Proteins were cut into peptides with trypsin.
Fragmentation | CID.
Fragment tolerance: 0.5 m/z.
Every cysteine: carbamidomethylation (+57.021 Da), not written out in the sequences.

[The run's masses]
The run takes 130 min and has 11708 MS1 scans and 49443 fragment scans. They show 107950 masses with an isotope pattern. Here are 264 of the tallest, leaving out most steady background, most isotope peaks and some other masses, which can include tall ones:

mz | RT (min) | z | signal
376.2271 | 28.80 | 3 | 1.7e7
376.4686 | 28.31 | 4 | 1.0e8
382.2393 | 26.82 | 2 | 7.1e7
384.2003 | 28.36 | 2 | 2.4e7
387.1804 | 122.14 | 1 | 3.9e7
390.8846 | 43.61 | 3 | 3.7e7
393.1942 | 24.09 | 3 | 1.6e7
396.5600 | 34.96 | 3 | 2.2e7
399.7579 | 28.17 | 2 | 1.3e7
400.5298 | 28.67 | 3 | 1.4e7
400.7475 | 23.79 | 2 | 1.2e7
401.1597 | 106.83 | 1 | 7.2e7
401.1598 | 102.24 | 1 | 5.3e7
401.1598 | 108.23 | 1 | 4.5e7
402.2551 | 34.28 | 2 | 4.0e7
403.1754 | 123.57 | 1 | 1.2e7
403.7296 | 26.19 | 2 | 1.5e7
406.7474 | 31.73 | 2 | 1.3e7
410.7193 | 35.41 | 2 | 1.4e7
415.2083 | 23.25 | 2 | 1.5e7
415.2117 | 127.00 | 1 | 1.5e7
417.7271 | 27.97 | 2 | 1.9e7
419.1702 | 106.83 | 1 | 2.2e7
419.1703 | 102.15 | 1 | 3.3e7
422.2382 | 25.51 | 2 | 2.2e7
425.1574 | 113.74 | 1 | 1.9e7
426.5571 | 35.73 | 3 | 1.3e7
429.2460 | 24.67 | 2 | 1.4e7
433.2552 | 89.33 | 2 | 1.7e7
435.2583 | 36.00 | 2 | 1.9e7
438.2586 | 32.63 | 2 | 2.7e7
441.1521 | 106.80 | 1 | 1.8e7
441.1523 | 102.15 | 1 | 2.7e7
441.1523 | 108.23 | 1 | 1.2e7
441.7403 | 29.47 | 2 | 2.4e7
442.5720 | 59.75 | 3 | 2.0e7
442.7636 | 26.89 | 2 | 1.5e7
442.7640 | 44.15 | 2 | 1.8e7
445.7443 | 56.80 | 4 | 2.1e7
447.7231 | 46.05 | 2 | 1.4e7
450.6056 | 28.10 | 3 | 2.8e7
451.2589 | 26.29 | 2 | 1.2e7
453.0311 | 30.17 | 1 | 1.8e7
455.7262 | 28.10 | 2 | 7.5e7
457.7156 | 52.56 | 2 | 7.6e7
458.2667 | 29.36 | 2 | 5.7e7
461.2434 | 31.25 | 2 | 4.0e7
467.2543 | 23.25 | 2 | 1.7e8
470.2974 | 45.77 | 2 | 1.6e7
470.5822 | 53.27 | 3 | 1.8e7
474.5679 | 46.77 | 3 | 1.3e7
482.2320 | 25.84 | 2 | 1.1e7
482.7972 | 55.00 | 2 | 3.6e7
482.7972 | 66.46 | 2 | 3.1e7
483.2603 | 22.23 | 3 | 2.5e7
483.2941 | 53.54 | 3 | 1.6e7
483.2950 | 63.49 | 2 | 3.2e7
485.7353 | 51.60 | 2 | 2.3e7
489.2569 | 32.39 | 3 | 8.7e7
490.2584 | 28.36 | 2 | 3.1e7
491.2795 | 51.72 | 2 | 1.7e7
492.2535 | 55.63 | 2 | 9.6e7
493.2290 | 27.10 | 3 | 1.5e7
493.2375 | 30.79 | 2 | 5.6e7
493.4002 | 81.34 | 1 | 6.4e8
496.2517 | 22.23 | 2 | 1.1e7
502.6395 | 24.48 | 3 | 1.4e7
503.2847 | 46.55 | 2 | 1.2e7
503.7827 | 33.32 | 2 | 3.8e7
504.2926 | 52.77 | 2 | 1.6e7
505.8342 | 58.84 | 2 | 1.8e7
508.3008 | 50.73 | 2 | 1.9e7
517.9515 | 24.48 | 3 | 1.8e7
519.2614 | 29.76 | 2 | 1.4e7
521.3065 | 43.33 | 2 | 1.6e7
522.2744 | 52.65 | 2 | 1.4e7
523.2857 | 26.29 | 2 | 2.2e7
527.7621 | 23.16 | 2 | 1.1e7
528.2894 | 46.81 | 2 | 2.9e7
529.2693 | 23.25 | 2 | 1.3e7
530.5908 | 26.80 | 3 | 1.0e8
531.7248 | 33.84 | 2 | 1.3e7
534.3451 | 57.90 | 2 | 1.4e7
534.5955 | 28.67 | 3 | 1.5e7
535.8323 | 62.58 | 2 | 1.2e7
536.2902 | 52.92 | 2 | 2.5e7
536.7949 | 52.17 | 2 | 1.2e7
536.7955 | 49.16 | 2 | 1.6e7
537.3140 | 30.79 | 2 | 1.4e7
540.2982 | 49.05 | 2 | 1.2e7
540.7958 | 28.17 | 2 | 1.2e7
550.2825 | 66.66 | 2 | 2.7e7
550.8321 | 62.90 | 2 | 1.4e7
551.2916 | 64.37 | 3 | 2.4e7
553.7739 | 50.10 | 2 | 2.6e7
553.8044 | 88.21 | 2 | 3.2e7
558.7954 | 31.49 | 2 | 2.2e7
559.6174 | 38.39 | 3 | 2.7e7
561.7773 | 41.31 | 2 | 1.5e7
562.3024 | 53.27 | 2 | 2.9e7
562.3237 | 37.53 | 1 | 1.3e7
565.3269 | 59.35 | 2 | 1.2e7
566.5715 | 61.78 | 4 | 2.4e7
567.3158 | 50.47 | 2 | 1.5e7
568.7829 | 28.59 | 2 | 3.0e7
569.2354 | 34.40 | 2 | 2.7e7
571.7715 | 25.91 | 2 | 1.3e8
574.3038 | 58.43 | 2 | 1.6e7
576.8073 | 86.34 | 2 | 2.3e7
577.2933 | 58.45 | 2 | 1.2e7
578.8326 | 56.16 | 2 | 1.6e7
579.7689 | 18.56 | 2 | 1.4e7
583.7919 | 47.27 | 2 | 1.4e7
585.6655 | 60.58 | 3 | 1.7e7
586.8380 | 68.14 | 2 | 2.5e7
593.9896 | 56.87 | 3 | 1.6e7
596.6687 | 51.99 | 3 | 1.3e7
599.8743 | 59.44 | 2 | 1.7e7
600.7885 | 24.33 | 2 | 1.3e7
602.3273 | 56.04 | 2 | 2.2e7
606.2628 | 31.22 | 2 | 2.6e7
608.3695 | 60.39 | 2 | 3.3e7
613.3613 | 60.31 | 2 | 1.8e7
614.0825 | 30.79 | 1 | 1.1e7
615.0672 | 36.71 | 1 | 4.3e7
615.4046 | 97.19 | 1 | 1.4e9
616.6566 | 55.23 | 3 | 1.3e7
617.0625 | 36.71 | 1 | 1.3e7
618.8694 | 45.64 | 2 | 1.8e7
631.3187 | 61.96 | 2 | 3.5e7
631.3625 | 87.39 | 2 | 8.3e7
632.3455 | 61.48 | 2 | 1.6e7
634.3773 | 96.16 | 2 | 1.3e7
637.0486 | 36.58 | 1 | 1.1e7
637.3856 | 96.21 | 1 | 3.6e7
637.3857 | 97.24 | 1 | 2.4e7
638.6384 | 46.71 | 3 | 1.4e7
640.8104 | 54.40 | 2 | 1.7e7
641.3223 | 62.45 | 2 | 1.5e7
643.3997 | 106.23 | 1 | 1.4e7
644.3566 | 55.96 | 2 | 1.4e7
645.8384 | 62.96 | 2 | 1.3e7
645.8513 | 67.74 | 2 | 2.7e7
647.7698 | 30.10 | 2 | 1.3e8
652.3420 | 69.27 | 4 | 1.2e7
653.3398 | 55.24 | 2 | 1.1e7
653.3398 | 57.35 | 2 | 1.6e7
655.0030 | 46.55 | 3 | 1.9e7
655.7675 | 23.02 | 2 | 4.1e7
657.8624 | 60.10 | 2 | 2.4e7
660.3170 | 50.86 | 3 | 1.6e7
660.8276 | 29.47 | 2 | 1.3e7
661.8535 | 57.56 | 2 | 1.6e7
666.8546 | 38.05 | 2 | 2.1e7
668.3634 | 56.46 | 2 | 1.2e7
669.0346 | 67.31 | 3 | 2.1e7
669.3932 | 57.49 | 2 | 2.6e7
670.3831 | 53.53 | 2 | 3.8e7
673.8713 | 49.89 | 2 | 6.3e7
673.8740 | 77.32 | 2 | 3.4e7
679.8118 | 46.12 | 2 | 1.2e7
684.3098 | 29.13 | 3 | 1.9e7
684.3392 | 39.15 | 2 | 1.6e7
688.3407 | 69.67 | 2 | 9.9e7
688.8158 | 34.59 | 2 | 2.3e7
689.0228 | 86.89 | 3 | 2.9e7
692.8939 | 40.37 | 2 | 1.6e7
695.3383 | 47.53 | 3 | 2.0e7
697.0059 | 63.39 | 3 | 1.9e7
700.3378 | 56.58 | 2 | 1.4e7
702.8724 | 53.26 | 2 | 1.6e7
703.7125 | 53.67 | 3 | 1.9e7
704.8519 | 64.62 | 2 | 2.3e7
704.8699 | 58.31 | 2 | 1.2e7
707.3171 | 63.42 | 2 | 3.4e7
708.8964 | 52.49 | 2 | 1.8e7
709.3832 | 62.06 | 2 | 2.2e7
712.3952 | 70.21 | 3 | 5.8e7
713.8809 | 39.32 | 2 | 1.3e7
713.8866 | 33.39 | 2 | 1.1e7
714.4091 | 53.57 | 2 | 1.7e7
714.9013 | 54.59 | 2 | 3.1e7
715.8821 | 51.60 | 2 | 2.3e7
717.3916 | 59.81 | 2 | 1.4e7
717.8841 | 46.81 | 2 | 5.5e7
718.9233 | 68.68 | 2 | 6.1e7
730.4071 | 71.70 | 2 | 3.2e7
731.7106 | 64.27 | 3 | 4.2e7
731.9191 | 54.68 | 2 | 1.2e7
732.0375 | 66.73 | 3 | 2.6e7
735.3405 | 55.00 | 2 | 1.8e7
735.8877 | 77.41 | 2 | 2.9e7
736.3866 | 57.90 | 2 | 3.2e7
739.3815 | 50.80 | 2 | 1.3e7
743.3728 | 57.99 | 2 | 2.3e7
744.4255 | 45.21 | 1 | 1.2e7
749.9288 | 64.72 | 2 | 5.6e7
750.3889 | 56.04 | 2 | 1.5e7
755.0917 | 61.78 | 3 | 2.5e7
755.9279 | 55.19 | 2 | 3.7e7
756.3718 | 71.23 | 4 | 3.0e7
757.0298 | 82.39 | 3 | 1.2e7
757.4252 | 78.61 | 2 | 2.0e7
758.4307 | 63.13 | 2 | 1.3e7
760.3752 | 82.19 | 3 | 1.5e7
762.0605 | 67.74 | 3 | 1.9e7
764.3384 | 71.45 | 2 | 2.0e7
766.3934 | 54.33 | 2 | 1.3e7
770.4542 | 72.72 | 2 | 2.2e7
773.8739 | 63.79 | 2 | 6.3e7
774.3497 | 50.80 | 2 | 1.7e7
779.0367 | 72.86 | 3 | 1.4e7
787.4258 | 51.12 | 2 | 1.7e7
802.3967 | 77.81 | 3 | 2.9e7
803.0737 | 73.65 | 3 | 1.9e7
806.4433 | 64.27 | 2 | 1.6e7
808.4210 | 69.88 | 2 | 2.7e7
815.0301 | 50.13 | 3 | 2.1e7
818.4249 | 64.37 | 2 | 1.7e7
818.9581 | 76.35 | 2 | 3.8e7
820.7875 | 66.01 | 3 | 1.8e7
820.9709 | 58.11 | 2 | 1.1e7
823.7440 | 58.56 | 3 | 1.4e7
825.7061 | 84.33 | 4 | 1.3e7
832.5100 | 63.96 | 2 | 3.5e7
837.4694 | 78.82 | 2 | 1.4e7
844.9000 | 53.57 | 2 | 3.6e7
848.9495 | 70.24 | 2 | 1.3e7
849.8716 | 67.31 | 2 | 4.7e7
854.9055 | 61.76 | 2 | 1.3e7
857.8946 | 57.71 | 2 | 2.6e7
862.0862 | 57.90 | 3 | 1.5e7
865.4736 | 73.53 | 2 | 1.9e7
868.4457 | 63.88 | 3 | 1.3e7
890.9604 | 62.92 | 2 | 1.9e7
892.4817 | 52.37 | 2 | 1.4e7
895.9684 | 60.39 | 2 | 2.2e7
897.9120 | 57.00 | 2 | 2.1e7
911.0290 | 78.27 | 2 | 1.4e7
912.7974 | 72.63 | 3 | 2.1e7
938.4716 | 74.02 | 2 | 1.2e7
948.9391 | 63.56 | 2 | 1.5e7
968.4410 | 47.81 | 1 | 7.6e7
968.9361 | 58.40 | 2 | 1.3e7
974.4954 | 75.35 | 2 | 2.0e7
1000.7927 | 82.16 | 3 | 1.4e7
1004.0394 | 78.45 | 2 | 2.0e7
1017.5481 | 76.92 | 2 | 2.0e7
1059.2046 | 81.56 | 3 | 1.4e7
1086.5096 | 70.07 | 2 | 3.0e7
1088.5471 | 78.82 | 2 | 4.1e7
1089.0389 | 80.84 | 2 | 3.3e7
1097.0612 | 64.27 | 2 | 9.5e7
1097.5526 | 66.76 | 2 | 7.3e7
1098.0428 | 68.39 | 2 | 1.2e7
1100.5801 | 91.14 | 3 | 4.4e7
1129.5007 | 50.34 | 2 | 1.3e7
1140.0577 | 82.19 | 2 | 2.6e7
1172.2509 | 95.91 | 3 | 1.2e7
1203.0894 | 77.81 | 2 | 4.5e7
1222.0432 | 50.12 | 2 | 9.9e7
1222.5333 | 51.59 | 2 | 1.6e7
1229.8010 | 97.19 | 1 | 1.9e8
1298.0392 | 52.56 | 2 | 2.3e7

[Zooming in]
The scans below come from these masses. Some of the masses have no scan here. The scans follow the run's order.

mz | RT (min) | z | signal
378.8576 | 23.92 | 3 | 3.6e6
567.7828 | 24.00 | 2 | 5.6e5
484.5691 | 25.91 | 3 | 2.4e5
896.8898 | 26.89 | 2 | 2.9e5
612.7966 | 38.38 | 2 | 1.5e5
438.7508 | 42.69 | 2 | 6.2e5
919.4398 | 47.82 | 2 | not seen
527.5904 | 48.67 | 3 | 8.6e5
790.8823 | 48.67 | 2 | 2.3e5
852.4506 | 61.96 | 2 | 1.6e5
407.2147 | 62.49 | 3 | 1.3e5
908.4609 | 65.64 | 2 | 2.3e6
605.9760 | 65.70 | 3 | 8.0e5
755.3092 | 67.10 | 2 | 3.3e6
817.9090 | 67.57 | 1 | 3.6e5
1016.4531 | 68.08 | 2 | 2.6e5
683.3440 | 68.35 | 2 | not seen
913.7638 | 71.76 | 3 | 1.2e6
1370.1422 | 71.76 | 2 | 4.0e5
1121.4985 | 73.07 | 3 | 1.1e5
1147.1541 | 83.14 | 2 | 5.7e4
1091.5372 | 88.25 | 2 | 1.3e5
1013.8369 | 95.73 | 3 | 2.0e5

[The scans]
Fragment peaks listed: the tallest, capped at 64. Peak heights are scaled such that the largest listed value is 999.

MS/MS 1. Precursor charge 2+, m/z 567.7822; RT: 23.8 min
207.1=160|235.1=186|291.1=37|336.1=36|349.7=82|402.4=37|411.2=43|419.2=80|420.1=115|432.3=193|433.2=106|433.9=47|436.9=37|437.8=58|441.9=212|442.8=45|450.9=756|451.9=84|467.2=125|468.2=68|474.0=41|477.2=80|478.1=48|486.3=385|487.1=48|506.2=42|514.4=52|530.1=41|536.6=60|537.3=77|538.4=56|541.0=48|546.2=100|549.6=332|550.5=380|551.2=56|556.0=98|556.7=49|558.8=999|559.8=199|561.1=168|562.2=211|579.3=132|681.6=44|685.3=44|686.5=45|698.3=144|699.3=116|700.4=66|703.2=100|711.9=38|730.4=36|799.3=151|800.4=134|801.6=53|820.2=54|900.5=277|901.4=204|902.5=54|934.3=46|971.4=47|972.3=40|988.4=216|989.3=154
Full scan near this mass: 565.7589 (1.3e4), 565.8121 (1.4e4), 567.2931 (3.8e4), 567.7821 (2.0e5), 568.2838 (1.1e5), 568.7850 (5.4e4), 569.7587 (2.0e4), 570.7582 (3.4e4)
Fragment matches:
m/z 432.3: y3
m/z 698.3: y5
m/z 349.7: y5 2+
m/z 799.3: y6
m/z 900.5: y7
m/z 450.9: y7 2+
m/z 486.3: y8 2+
m/z 235.1: b2
m/z 336.1: b3
m/z 703.2: b6
m/z 988.4: b8
m/z 419.2: b4-H2O
m/z 685.3: b6-H2O
m/z 207.1: a2
m/z 546.2: a5
m/z 558.8: parent-H2O 2+
m/z 901.4: y7 isotope
m/z 989.3: b8 isotope
Assignment: YATTHEWVK (near certain, 99%)

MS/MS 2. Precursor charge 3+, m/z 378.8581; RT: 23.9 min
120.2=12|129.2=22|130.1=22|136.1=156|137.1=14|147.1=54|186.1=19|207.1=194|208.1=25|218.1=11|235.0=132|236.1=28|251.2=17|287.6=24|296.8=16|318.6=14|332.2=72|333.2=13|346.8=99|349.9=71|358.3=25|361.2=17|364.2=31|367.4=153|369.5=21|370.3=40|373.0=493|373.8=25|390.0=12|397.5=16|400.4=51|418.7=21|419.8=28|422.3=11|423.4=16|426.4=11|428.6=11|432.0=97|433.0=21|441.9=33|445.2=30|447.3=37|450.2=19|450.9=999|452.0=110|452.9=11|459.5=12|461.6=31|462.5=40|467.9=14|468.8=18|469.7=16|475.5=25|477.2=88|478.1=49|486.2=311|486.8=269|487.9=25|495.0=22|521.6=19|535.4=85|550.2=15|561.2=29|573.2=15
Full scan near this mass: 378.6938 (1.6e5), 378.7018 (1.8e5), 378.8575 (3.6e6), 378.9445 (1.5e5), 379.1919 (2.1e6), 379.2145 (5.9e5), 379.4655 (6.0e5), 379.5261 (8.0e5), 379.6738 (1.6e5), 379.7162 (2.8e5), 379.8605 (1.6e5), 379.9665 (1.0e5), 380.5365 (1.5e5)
Same neutral mass as scan 1, in a different charge state and at about the same time. Shared peaks include scan 1's b2, y3, y7 2+ and y8 2+.
Fragment matches:
m/z 147.1: y1
m/z 432.0: y3
m/z 561.2: y4
m/z 400.4: y6 2+
m/z 450.9: y7 2+
m/z 486.2: y8 2+
m/z 235.0: b2
m/z 287.6: b5 2+
m/z 445.2: b7 2+
m/z 477.2: y8-H2O 2+
m/z 207.1: a2
m/z 373.0: parent-H2O 3+
m/z 136.1: imm Y
m/z 433.0: y3 isotope
Assignment: YATTHEWVK (near certain, 99%)

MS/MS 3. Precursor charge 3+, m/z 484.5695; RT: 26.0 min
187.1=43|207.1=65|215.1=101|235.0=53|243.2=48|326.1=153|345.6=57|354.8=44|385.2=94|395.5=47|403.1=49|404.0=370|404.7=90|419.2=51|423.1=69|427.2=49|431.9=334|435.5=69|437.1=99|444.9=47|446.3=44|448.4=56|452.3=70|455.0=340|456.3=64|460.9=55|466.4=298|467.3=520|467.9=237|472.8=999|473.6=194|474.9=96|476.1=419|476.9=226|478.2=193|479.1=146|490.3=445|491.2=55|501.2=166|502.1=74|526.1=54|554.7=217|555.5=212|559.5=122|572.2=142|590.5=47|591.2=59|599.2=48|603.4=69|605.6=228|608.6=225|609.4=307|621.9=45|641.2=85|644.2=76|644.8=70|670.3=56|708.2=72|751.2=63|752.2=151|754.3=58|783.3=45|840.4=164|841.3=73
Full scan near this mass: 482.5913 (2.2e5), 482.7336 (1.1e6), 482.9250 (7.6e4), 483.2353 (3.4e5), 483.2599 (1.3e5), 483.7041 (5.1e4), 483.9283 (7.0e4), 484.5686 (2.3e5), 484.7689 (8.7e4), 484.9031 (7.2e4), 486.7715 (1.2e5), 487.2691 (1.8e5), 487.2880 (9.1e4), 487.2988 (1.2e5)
Fragment matches:
m/z 501.2: y3
m/z 572.2: y4
m/z 455.0: y7 2+
m/z 490.3: y8 2+
m/z 554.7: y9 2+
m/z 605.6: y10 2+
m/z 404.0: y10 3+
m/z 243.2: b2
m/z 476.1: b9 2+
m/z 326.1: b3-H2O
m/z 431.9: b8-H2O 2+
m/z 467.3: b9-H2O 2+
m/z 215.1: a2
m/z 502.1: y3 isotope
Assignment: ELTEAHQAAYYR (near certain, 99%)

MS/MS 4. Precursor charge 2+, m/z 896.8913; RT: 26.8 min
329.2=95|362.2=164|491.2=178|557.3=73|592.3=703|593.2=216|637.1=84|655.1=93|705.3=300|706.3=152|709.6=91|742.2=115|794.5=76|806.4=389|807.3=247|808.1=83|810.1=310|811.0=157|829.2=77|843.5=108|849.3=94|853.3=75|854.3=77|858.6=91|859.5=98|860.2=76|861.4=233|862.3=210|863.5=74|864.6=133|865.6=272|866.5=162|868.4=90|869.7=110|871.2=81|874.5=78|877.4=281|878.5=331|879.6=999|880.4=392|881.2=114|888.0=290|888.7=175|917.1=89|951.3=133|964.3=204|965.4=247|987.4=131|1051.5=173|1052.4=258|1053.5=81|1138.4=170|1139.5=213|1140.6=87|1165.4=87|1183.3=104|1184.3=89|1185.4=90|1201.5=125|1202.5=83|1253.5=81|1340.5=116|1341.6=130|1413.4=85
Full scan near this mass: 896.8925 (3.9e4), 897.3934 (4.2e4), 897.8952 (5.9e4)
Fragment matches:
m/z 362.2: y3
m/z 491.2: y4
m/z 592.3: y5
m/z 705.3: y6
m/z 806.4: y7
m/z 877.4: y8
m/z 964.3: y9
m/z 1051.5: y10
m/z 1138.4: y11
m/z 1253.5: y12
m/z 1340.5: y13
m/z 810.1: y15 2+
m/z 853.3: y16 2+
m/z 655.1: b6
m/z 742.2: b7
m/z 829.2: b8
m/z 987.4: b10
m/z 1201.5: b12
m/z 860.2: y8-NH3
m/z 637.1: b6-H2O
m/z 1183.3: b12-H2O
m/z 888.0: parent-H2O 2+
m/z 593.2: y5 isotope
m/z 706.3: y6 isotope
m/z 807.3: y7 isotope
m/z 1184.3: b12-H2O isotope
m/z 1202.5: b12 isotope
Assignment: SSYDSDSSSATLTESQK (near certain, 99%)

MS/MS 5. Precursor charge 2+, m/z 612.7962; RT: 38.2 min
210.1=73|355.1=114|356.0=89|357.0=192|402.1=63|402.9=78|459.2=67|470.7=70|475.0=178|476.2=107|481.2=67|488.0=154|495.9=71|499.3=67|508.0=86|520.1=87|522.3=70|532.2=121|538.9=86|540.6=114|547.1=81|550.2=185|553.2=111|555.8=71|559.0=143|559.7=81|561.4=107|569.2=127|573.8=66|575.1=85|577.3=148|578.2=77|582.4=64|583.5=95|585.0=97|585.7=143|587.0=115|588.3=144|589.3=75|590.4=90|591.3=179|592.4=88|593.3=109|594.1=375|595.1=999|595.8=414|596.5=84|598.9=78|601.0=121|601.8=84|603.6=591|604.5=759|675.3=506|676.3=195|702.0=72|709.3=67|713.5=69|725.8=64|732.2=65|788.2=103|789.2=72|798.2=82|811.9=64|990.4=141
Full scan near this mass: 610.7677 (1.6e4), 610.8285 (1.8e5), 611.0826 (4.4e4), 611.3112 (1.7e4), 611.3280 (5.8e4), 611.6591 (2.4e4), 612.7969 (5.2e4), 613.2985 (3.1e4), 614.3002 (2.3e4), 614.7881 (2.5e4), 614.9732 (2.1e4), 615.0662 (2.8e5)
Fragment matches:
m/z 588.3: y5
m/z 675.3: y6
m/z 788.2: y7
m/z 990.4: y9
m/z 495.9: y9 2+
m/z 577.3: y10 2+
m/z 550.2: b5
m/z 532.2: b5-H2O
m/z 522.3: a5
m/z 603.6: parent-H2O 2+
m/z 589.3: y5 isotope
m/z 676.3: y6 isotope
Assignment: AYDSLSLNDAR (near certain, 99%)

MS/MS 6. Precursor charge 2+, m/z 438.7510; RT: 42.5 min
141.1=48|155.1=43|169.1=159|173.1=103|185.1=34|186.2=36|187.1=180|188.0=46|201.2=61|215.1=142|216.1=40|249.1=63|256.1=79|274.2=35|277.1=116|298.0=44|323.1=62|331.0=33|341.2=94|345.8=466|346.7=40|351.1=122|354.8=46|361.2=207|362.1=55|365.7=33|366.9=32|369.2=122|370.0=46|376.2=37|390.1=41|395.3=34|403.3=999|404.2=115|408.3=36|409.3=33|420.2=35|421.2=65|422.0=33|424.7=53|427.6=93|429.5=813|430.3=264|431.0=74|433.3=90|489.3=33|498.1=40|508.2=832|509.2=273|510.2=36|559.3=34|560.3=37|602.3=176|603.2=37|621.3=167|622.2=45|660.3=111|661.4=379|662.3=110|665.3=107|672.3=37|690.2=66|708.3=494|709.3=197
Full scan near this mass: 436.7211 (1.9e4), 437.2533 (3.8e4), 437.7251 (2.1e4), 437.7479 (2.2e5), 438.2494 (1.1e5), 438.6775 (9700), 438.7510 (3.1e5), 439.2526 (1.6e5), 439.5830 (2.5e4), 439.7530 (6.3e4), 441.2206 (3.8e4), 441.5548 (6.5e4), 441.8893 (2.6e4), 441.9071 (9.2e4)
Fragment matches:
m/z 274.2: y2
m/z 361.2: y3
m/z 508.2: y4
m/z 621.3: y5
m/z 708.3: y6
m/z 403.3: y7 2+
m/z 169.1: b2
m/z 256.1: b3
m/z 369.2: b4
m/z 690.2: y6-H2O
m/z 345.8: y6-H2O 2+
m/z 351.1: b4-H2O
m/z 141.1: a2
m/z 429.5: parent-H2O 2+
m/z 362.1: y3 isotope
m/z 509.2: y4 isotope
m/z 622.2: y5 isotope
m/z 709.3: y6 isotope
Assignment: APSIFSVR (near certain, 99%)

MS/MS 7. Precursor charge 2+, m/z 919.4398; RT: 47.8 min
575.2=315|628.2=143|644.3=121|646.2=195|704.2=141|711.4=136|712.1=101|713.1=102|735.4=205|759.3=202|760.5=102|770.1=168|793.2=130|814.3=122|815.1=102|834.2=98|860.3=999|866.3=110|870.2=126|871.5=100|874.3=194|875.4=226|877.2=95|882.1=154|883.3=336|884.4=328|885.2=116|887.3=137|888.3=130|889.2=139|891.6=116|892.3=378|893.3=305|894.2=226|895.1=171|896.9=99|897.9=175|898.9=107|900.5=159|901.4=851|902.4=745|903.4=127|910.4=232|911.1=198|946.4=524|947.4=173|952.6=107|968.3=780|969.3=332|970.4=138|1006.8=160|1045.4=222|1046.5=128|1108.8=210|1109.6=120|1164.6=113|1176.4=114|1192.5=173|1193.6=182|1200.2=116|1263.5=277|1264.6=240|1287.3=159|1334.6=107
Fragment matches:
m/z 704.2: y7
m/z 946.4: y9
m/z 1045.4: y10
m/z 1192.5: y11
m/z 1334.6: y13
m/z 646.2: b7
m/z 793.2: b8
m/z 892.3: b9
m/z 628.2: b7-H2O
m/z 874.3: b9-H2O
m/z 575.2: y6 or b6
m/z 1263.5: b12 or y12
m/z 910.4: parent-H2O 2+
m/z 947.4: y9 isotope
m/z 1046.5: y10 isotope
Assignment: TAEAMAAFVNQEGGTNVK (very likely, 90%)

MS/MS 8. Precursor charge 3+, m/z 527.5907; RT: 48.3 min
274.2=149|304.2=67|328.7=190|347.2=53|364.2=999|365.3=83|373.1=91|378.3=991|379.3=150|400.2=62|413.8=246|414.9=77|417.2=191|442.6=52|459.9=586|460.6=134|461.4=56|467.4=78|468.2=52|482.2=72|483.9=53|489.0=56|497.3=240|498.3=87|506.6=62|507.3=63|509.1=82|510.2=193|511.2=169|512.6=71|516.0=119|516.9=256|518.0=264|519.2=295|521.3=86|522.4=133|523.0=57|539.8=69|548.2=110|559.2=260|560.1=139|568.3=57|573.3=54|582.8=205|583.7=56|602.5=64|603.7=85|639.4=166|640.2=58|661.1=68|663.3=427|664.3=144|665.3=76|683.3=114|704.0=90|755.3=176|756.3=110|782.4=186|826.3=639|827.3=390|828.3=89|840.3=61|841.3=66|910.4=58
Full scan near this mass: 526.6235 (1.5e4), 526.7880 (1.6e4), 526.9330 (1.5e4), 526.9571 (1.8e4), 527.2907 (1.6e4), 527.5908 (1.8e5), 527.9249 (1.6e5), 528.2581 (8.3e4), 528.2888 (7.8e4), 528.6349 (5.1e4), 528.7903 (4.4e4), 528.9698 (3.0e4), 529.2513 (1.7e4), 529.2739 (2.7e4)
Fragment matches:
m/z 304.2: y2
m/z 417.2: y3
m/z 548.2: y4
m/z 663.3: y5
m/z 826.3: y6
m/z 413.8: y6 2+
m/z 559.2: b4
m/z 328.7: b5 2+
m/z 755.3: b6
m/z 378.3: b6 2+
m/z 459.9: b7 2+
m/z 639.4: b10 2+
m/z 400.2: y3-NH3
m/z 582.8: b9 2+ or y9-H2O 2+
m/z 704.0: b11 2+ or y11-H2O 2+
m/z 664.3: y5 isotope
m/z 756.3: b6 isotope
m/z 827.3: y6 isotope
Assignment: RIECPVYDMIER (near certain, 99%)

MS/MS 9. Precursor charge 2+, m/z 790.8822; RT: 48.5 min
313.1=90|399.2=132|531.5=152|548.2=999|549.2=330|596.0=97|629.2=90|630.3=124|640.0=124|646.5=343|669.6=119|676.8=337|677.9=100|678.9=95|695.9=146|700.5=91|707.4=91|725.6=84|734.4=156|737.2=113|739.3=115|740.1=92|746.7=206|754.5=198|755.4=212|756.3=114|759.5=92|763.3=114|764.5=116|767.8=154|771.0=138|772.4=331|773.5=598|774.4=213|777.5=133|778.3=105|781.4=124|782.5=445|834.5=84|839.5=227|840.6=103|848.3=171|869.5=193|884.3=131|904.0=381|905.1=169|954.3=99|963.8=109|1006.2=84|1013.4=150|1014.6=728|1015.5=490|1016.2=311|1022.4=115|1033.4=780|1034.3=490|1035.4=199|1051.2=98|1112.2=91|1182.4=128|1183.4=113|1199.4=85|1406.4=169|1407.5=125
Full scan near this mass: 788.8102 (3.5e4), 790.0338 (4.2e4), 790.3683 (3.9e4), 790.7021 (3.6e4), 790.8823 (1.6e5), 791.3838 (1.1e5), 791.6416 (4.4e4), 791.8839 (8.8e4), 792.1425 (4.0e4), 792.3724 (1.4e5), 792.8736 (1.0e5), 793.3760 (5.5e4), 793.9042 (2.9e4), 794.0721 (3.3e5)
Fragment matches:
m/z 548.2: y4
m/z 1022.4: y8
m/z 1182.4: y9
m/z 399.2: b3
m/z 755.4: b6
m/z 1033.4: b8
m/z 1406.4: b11
m/z 737.2: b6-H2O
m/z 549.2: y4 isotope
m/z 756.3: b6 isotope
m/z 1034.3: b8 isotope
m/z 1183.4: y9 isotope
m/z 1407.5: b11 isotope
Assignment: RIECPVYDMIER (very likely, 90%)

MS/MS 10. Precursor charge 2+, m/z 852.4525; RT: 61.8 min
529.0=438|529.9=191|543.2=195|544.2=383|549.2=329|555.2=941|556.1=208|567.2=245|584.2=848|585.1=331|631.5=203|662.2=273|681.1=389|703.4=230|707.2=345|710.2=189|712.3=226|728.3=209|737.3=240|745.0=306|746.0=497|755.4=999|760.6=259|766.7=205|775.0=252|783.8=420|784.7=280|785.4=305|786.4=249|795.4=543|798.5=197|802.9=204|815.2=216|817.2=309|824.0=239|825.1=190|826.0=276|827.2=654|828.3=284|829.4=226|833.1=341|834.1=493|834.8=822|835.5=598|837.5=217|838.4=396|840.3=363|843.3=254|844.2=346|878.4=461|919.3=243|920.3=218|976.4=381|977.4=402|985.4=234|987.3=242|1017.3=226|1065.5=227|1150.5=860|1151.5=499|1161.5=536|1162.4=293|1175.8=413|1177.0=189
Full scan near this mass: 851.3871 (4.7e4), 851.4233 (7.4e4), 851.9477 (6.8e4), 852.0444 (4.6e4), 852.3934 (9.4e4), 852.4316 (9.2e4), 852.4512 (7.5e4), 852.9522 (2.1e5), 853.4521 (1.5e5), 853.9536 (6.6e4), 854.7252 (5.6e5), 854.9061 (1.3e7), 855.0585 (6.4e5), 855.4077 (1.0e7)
Fragment matches:
m/z 549.2: y4
m/z 662.2: y5
m/z 919.3: y8
m/z 976.4: y9
m/z 1161.5: y11
m/z 543.2: b5
m/z 728.3: b7
m/z 785.4: b8
m/z 843.3: parent-H2O 2+
m/z 1162.4: y11 isotope
Assignment: VGCLIGKGGSIINEMR (likely, 80%) / anything else (long shot, 20%)

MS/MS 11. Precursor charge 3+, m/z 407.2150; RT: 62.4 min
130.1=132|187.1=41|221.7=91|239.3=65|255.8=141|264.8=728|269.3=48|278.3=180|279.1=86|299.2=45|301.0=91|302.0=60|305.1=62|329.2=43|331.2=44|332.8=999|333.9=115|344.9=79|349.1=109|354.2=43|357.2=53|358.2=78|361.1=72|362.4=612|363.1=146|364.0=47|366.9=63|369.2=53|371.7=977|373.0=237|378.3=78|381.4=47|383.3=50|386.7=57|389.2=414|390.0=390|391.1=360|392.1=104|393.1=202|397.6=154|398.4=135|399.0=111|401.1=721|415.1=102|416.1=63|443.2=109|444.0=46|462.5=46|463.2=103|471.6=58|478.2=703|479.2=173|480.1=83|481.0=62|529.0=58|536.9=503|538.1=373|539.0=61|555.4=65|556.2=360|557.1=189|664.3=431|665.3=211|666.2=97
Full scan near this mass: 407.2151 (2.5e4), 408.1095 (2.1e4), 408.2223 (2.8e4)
Fragment matches:
m/z 391.1: y3
m/z 478.2: y4
m/z 664.3: y5
m/z 332.8: y5 2+
m/z 389.2: y6 2+
m/z 443.2: b4
m/z 556.2: b5
m/z 371.7: b6 2+
m/z 415.1: b7 2+ or a4
m/z 401.1: parent-H2O 3+
m/z 392.1: y3 isotope
m/z 479.2: y4 isotope
m/z 665.3: y5 isotope
Assignment: AHFSIWSLMK (near certain, 99%)

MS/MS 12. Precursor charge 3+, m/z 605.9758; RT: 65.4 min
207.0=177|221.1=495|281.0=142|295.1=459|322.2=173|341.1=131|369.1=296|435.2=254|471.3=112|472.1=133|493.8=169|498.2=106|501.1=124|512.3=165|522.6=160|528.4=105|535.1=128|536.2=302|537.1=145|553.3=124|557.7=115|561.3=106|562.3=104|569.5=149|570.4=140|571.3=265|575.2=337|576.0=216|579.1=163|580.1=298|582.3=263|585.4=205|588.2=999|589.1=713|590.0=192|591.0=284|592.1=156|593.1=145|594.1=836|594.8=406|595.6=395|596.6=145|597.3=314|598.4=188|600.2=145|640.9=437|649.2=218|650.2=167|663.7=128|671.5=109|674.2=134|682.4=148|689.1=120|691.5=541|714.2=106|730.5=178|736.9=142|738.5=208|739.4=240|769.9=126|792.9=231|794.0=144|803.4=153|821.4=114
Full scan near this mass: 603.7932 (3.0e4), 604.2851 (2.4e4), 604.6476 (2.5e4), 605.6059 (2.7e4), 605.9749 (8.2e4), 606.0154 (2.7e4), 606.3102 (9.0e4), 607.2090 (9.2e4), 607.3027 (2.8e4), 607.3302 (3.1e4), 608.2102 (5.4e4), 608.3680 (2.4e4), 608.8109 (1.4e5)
Fragment matches:
m/z 322.2: y2
m/z 435.2: y3
m/z 536.2: y4
m/z 649.2: y5
m/z 522.6: y9 2+
m/z 640.9: b12 2+
m/z 691.5: b13 2+
m/z 821.4: b15 2+
m/z 498.2: b5-H2O
m/z 575.2: b11-H2O 2+
m/z 493.8: y8 2+ or b10-H2O 2+
m/z 600.2: parent-H2O 3+
m/z 537.1: y4 isotope
Assignment: ITTAEQEGSSYLTLFR (very likely, 90%)

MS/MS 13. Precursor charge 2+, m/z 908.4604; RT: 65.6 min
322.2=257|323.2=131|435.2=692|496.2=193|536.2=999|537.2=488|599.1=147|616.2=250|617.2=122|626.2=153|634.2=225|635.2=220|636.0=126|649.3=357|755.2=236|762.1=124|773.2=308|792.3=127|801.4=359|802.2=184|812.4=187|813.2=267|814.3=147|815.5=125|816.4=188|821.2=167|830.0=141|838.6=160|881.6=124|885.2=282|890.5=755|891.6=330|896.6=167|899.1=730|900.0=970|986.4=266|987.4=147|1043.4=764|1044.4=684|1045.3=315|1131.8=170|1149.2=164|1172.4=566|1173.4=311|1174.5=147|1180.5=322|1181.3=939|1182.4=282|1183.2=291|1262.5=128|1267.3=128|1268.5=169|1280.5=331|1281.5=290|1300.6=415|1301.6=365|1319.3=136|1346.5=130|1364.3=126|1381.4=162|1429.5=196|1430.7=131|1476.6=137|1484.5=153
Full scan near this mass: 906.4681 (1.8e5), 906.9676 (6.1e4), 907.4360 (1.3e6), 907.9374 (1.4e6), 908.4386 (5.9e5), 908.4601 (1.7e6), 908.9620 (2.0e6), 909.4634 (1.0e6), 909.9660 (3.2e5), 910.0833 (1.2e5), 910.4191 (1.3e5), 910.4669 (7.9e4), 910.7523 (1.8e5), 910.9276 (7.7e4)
The same neutral mass as scan 12, in a different charge state and at about the same time. The peaks in common include that scan's y2, y3, y4 and y5.
Fragment matches:
m/z 322.2: y2
m/z 435.2: y3
m/z 536.2: y4
m/z 649.3: y5
m/z 812.4: y6
m/z 1043.4: y9
m/z 1172.4: y10
m/z 1300.6: y11
m/z 1429.5: y12
m/z 801.4: y14 2+
m/z 773.2: b7
m/z 1280.5: b12
m/z 1381.4: b13
m/z 626.2: b6-H2O
m/z 755.2: b7-H2O
m/z 813.2: b8-NH3
m/z 1262.5: b12-H2O
m/z 1476.6: b14-H2O
m/z 616.2: a6
m/z 986.4: y8 or b10-H2O
m/z 899.1: parent-H2O 2+
m/z 814.3: b8-NH3 isotope
m/z 1173.4: y10 isotope
m/z 1281.5: b12 isotope
m/z 1301.6: y11 isotope
m/z 1430.7: y12 isotope
Assignment: ITTAEQEGSSYLTLFR (near certain, 99%)

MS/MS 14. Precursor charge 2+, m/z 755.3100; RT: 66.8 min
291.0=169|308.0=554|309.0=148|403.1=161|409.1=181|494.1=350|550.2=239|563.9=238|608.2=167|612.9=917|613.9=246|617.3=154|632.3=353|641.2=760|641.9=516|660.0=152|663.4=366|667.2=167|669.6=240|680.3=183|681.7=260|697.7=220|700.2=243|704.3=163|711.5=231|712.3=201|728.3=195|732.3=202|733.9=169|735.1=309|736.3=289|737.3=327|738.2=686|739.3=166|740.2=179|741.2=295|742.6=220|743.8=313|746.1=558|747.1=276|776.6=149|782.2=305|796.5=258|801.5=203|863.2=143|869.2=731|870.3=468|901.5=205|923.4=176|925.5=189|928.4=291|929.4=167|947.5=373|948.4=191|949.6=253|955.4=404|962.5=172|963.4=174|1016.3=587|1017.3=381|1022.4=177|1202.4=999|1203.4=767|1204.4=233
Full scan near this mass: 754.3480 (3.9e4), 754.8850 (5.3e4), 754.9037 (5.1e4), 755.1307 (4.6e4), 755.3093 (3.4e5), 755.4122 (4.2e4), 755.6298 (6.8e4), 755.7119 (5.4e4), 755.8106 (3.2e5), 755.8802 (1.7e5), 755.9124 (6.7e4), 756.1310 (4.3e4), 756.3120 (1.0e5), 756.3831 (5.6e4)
Fragment matches:
m/z 409.1: y3
m/z 667.2: y5
m/z 782.2: y6
m/z 869.2: y7
m/z 1016.3: y8
m/z 1202.4: y9
m/z 681.7: y10 2+
m/z 308.0: b2
m/z 494.1: b3
m/z 641.2: b4
m/z 728.3: b5
m/z 746.1: parent-H2O 2+
m/z 870.3: y7 isotope
m/z 1017.3: y8 isotope
m/z 1203.4: y9 isotope
Assignment: FCWFSDEEFSR (near certain, 99%)

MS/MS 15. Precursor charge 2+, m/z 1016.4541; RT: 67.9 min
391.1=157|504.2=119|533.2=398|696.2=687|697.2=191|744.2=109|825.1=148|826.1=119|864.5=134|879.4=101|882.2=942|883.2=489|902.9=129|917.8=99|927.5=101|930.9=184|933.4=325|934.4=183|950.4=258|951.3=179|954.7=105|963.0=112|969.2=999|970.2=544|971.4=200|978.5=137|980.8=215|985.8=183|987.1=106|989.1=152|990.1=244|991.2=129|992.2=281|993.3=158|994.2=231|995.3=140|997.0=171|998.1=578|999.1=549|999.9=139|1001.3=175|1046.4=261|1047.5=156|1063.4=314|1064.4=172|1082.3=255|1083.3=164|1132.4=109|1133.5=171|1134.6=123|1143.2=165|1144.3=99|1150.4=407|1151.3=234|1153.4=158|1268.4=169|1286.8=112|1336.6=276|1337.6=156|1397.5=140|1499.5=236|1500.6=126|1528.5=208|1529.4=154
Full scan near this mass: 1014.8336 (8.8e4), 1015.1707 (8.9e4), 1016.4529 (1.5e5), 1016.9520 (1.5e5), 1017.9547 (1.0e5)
Fragment matches:
m/z 533.2: y5
m/z 696.2: y6
m/z 825.1: y7
m/z 882.2: y8
m/z 969.2: y9
m/z 1082.3: y10
m/z 1153.4: y11
m/z 1268.4: y12
m/z 1397.5: y13
m/z 1528.5: y14
m/z 902.9: y16 2+
m/z 391.1: b3
m/z 504.2: b4
m/z 879.4: b7
m/z 1063.4: b9
m/z 1150.4: b10
m/z 1336.6: b12
m/z 1499.5: b13
m/z 1046.4: b9-NH3
m/z 1132.4: b10-H2O
m/z 1133.5: b10-NH3
m/z 950.4: b8 or y17-H2O 2+
m/z 697.2: y6 isotope
m/z 883.2: y8 isotope
m/z 970.2: y9 isotope
m/z 1047.5: b9-NH3 isotope
m/z 1083.3: y10 isotope
m/z 1134.6: b10-NH3 isotope
m/z 1151.3: b10 isotope
m/z 1337.6: b12 isotope
m/z 1500.6: b13 isotope
m/z 1529.4: y14 isotope
Assignment: NLYIMEDALSGEYGEDGR (near certain, 99%)

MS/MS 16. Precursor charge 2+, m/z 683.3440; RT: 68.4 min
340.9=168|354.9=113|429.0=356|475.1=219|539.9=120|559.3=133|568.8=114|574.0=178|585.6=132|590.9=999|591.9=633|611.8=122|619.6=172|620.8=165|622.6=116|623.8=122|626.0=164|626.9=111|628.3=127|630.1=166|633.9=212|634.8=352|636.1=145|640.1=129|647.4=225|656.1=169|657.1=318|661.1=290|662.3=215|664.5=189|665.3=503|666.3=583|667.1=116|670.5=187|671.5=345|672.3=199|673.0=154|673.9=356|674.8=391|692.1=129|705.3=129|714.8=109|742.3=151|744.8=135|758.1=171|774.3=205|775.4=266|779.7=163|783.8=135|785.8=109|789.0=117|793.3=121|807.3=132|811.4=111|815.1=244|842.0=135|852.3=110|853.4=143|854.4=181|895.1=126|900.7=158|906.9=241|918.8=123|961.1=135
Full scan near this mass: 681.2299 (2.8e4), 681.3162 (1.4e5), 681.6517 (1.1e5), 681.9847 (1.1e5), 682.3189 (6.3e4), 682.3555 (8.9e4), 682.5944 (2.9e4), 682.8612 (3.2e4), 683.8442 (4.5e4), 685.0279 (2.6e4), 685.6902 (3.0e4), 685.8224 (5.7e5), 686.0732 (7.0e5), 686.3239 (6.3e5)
Fragment matches:
m/z 475.1: y3
m/z 661.1: y5
m/z 774.3: y6
m/z 574.0: y4 or b5-H2O
m/z 673.9: parent-H2O 2+
Assignment: FSEDILSVWNR (toss-up, 60%) / anything else (toss-up, 40%)

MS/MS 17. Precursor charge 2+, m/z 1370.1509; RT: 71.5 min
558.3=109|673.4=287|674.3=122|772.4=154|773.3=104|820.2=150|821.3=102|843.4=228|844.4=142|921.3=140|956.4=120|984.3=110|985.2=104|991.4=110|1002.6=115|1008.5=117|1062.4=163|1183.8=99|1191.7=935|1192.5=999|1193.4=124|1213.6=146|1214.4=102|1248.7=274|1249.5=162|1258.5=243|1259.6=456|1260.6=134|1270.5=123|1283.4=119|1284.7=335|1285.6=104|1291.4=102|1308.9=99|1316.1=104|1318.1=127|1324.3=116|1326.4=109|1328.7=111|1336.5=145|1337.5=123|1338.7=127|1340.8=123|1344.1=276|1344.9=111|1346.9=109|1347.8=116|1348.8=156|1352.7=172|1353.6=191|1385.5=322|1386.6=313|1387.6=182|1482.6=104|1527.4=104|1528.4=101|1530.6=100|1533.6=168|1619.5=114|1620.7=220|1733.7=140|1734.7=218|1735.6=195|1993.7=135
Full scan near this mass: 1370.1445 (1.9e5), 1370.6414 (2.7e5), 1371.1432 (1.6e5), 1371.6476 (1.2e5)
Fragment matches:
m/z 558.3: y5
m/z 673.4: y6
m/z 772.4: y7
m/z 843.4: y8
m/z 956.4: y9
m/z 1213.6: y11
m/z 1328.7: y12
m/z 1385.5: y13
m/z 1733.7: y16
m/z 1248.7: y23 2+
m/z 1336.5: b13-H2O
m/z 674.3: y6 isotope
m/z 844.4: y8 isotope
m/z 1214.4: y11 isotope
m/z 1386.6: y13 isotope
Assignment: TAACGGTQCVNSFGDEQLAVDLLANK (very likely, 90%)

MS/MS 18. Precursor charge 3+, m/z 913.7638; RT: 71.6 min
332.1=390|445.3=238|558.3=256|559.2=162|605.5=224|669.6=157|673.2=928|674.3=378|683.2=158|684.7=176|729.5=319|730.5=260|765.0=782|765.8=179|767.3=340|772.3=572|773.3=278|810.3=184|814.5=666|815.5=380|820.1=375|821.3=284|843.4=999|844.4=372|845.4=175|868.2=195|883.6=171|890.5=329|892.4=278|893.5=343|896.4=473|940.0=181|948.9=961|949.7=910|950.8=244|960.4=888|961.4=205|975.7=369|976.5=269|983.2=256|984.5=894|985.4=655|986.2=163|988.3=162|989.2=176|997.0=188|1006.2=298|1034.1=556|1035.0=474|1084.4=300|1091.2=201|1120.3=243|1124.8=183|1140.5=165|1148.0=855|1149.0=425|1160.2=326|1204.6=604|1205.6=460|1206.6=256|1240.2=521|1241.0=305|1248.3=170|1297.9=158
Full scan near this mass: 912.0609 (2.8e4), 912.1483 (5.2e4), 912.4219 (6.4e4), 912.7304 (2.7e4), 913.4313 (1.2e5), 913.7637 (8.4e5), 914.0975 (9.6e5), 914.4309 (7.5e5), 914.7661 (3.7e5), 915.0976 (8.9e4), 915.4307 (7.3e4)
Same neutral mass as scan 17, in a different charge state and at about the same time. Shared peaks include that scan's y5, y6, y7 and y8.
Fragment matches:
m/z 332.1: y3
m/z 445.3: y4
m/z 558.3: y5
m/z 673.2: y6
m/z 772.3: y7
m/z 843.4: y8
m/z 1084.4: y10
m/z 767.3: y14 2+
m/z 810.3: y15 2+
m/z 997.0: y18 2+
m/z 1140.5: y21 2+
m/z 1006.2: b10
m/z 1120.3: b11
m/z 892.4: b17 2+
m/z 948.9: b18 2+
m/z 984.5: b19 2+
m/z 1034.1: b20 2+
m/z 1091.2: b21 2+
m/z 1148.0: b22 2+
m/z 1204.6: b23 2+
m/z 1240.2: b24 2+
m/z 989.2: b10-NH3
m/z 940.0: b18-H2O 2+
m/z 674.3: y6 isotope
m/z 773.3: y7 isotope
m/z 844.4: y8 isotope
Assignment: TAACGGTQCVNSFGDEQLAVDLLANK (near certain, 99%)

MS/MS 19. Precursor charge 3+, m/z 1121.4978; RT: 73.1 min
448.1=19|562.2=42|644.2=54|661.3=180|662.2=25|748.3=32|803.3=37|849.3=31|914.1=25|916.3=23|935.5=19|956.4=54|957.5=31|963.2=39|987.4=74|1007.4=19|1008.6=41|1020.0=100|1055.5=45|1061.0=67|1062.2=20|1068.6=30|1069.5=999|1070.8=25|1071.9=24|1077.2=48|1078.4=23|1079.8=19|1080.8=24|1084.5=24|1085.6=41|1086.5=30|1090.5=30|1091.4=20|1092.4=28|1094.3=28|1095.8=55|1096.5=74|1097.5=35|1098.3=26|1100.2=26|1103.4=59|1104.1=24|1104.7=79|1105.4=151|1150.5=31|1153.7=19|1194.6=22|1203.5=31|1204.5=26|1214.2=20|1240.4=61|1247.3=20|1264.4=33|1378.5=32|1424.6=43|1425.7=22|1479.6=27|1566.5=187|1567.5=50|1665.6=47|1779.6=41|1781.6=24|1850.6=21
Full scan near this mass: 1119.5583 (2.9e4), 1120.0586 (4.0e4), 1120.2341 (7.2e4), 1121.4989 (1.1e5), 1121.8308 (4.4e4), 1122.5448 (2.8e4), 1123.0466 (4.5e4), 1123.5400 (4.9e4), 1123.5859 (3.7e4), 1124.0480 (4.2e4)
Fragment matches:
m/z 644.2: b6
Assignment: LGDLMNESHYSCSVLYECSCPELEELVK isolated at M+1 (toss-up, 50%) / anything else (toss-up, 50%)

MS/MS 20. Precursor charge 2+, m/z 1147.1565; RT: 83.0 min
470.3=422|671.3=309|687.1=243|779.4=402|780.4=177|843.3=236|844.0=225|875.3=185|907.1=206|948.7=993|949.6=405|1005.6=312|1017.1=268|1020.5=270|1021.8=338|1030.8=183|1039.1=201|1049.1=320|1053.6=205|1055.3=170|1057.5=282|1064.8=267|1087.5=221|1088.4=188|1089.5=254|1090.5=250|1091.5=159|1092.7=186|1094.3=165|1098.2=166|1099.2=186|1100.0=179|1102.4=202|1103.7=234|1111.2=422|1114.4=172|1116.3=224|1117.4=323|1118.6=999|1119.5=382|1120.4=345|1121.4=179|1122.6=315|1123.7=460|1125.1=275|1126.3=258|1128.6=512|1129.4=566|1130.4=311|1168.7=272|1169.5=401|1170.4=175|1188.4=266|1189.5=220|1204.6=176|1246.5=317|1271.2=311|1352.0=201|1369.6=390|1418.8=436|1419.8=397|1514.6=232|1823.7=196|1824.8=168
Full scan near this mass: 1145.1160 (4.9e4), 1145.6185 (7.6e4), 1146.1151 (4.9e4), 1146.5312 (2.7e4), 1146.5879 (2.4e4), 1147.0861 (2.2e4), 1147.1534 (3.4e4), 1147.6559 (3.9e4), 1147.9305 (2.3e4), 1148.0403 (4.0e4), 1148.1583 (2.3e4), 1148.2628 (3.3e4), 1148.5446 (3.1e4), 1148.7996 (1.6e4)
Fragment matches:
m/z 470.3: y4
m/z 779.4: y7
m/z 1020.5: y9
m/z 1418.8: y13
m/z 948.7: y17 2+
m/z 1005.6: y18 2+
m/z 875.3: b8
m/z 1514.6: b14
m/z 1823.7: b17
m/z 1055.3: b10-H2O
m/z 780.4: y7 isotope
m/z 1419.8: y13 isotope
m/z 1824.8: b17 isotope
Assignment: LVANPGCYPTSIQLPLVPLIK (very likely, 90%)

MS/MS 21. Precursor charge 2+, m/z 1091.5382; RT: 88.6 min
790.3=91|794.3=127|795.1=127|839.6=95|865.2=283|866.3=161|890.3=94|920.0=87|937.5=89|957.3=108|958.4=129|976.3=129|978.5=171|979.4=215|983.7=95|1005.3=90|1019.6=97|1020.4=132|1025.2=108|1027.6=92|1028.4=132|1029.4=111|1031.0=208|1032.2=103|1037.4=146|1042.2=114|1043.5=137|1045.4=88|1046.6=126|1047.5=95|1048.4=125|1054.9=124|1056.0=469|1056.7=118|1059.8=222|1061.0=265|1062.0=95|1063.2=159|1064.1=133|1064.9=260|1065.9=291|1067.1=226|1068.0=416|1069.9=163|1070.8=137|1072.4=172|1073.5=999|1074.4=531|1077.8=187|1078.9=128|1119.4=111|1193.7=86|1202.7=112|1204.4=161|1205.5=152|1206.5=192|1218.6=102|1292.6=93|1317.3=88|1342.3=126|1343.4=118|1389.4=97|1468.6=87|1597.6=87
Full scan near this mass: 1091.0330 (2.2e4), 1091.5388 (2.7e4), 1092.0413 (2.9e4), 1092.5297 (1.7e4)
Fragment matches:
m/z 794.3: y7
m/z 865.2: y8
m/z 978.5: y9
m/z 1206.5: y11
m/z 1468.6: y13
m/z 1597.6: y14
m/z 976.3: b8
m/z 1204.4: b10
m/z 958.4: b8-H2O
m/z 866.3: y8 isotope
m/z 1205.5: b10 isotope
Assignment: PSWDVEYVEVIAFTDNAVK (likely, 80%) / anything else (long shot, 20%)

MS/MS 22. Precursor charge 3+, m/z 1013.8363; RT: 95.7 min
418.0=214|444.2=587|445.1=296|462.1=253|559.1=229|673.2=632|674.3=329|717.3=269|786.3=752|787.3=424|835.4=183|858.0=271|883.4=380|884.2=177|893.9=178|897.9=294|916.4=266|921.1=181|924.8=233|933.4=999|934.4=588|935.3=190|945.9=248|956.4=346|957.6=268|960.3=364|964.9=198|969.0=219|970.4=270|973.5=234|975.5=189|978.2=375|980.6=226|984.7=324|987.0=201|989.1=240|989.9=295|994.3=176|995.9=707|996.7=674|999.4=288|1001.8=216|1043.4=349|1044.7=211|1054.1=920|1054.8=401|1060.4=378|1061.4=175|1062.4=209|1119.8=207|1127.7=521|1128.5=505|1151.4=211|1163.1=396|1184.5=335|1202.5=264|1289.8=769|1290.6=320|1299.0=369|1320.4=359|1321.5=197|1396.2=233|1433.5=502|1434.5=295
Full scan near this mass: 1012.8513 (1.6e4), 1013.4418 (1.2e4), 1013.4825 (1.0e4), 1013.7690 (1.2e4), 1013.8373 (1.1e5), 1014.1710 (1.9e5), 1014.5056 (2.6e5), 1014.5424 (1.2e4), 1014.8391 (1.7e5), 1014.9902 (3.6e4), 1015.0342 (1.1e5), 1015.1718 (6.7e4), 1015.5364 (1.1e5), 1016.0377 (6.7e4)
Fragment matches:
m/z 444.2: y4
m/z 673.2: y6
m/z 956.4: y9
m/z 1043.4: y10
m/z 1054.1: y20 2+
m/z 1163.1: y22 2+
m/z 462.1: b5
m/z 897.9: b18 2+
m/z 999.4: b20 2+
m/z 1299.0: b26 2+
m/z 989.9: b20-H2O 2+
m/z 559.1: y5 or b6
m/z 786.3: y7 or b9
m/z 933.4: b10 or b19 2+
m/z 1127.7: y21 2+ or b23 2+
m/z 1184.5: b24 2+ or b13-NH3
m/z 674.3: y6 isotope
m/z 957.6: y9 isotope
Assignment: TAFAAPGVAFPGNPFDFSAMSGLLNDPSIK (very likely, 90%)

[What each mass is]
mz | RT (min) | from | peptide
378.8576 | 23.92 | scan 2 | YATTHEWVK
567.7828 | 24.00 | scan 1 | YATTHEWVK
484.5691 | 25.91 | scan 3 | ELTEAHQAAYYR
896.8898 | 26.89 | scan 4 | SSYDSDSSSATLTESQK
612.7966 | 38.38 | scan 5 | AYDSLSLNDAR
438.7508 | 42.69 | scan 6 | APSIFSVR
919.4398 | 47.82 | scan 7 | TAEAMAAFVNQEGGTNVK
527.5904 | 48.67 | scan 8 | RIECPVYDMIER
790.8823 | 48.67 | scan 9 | RIECPVYDMIER
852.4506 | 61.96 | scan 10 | VGCLIGKGGSIINEMR (uncertain)
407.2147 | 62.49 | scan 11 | AHFSIWSLMK
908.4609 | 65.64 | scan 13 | ITTAEQEGSSYLTLFR
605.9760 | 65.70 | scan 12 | ITTAEQEGSSYLTLFR
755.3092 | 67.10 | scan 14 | FCWFSDEEFSR
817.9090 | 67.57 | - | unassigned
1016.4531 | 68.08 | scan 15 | NLYIMEDALSGEYGEDGR
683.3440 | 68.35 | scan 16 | FSEDILSVWNR (uncertain)
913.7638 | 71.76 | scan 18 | TAACGGTQCVNSFGDEQLAVDLLANK
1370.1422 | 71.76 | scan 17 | TAACGGTQCVNSFGDEQLAVDLLANK
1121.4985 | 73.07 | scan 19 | LGDLMNESHYSCSVLYECSCPELEELVK isolated at M+1 (uncertain)
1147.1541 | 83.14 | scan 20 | LVANPGCYPTSIQLPLVPLIK
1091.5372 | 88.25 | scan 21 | PSWDVEYVEVIAFTDNAVK (uncertain)
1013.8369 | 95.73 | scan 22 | TAFAAPGVAFPGNPFDFSAMSGLLNDPSIK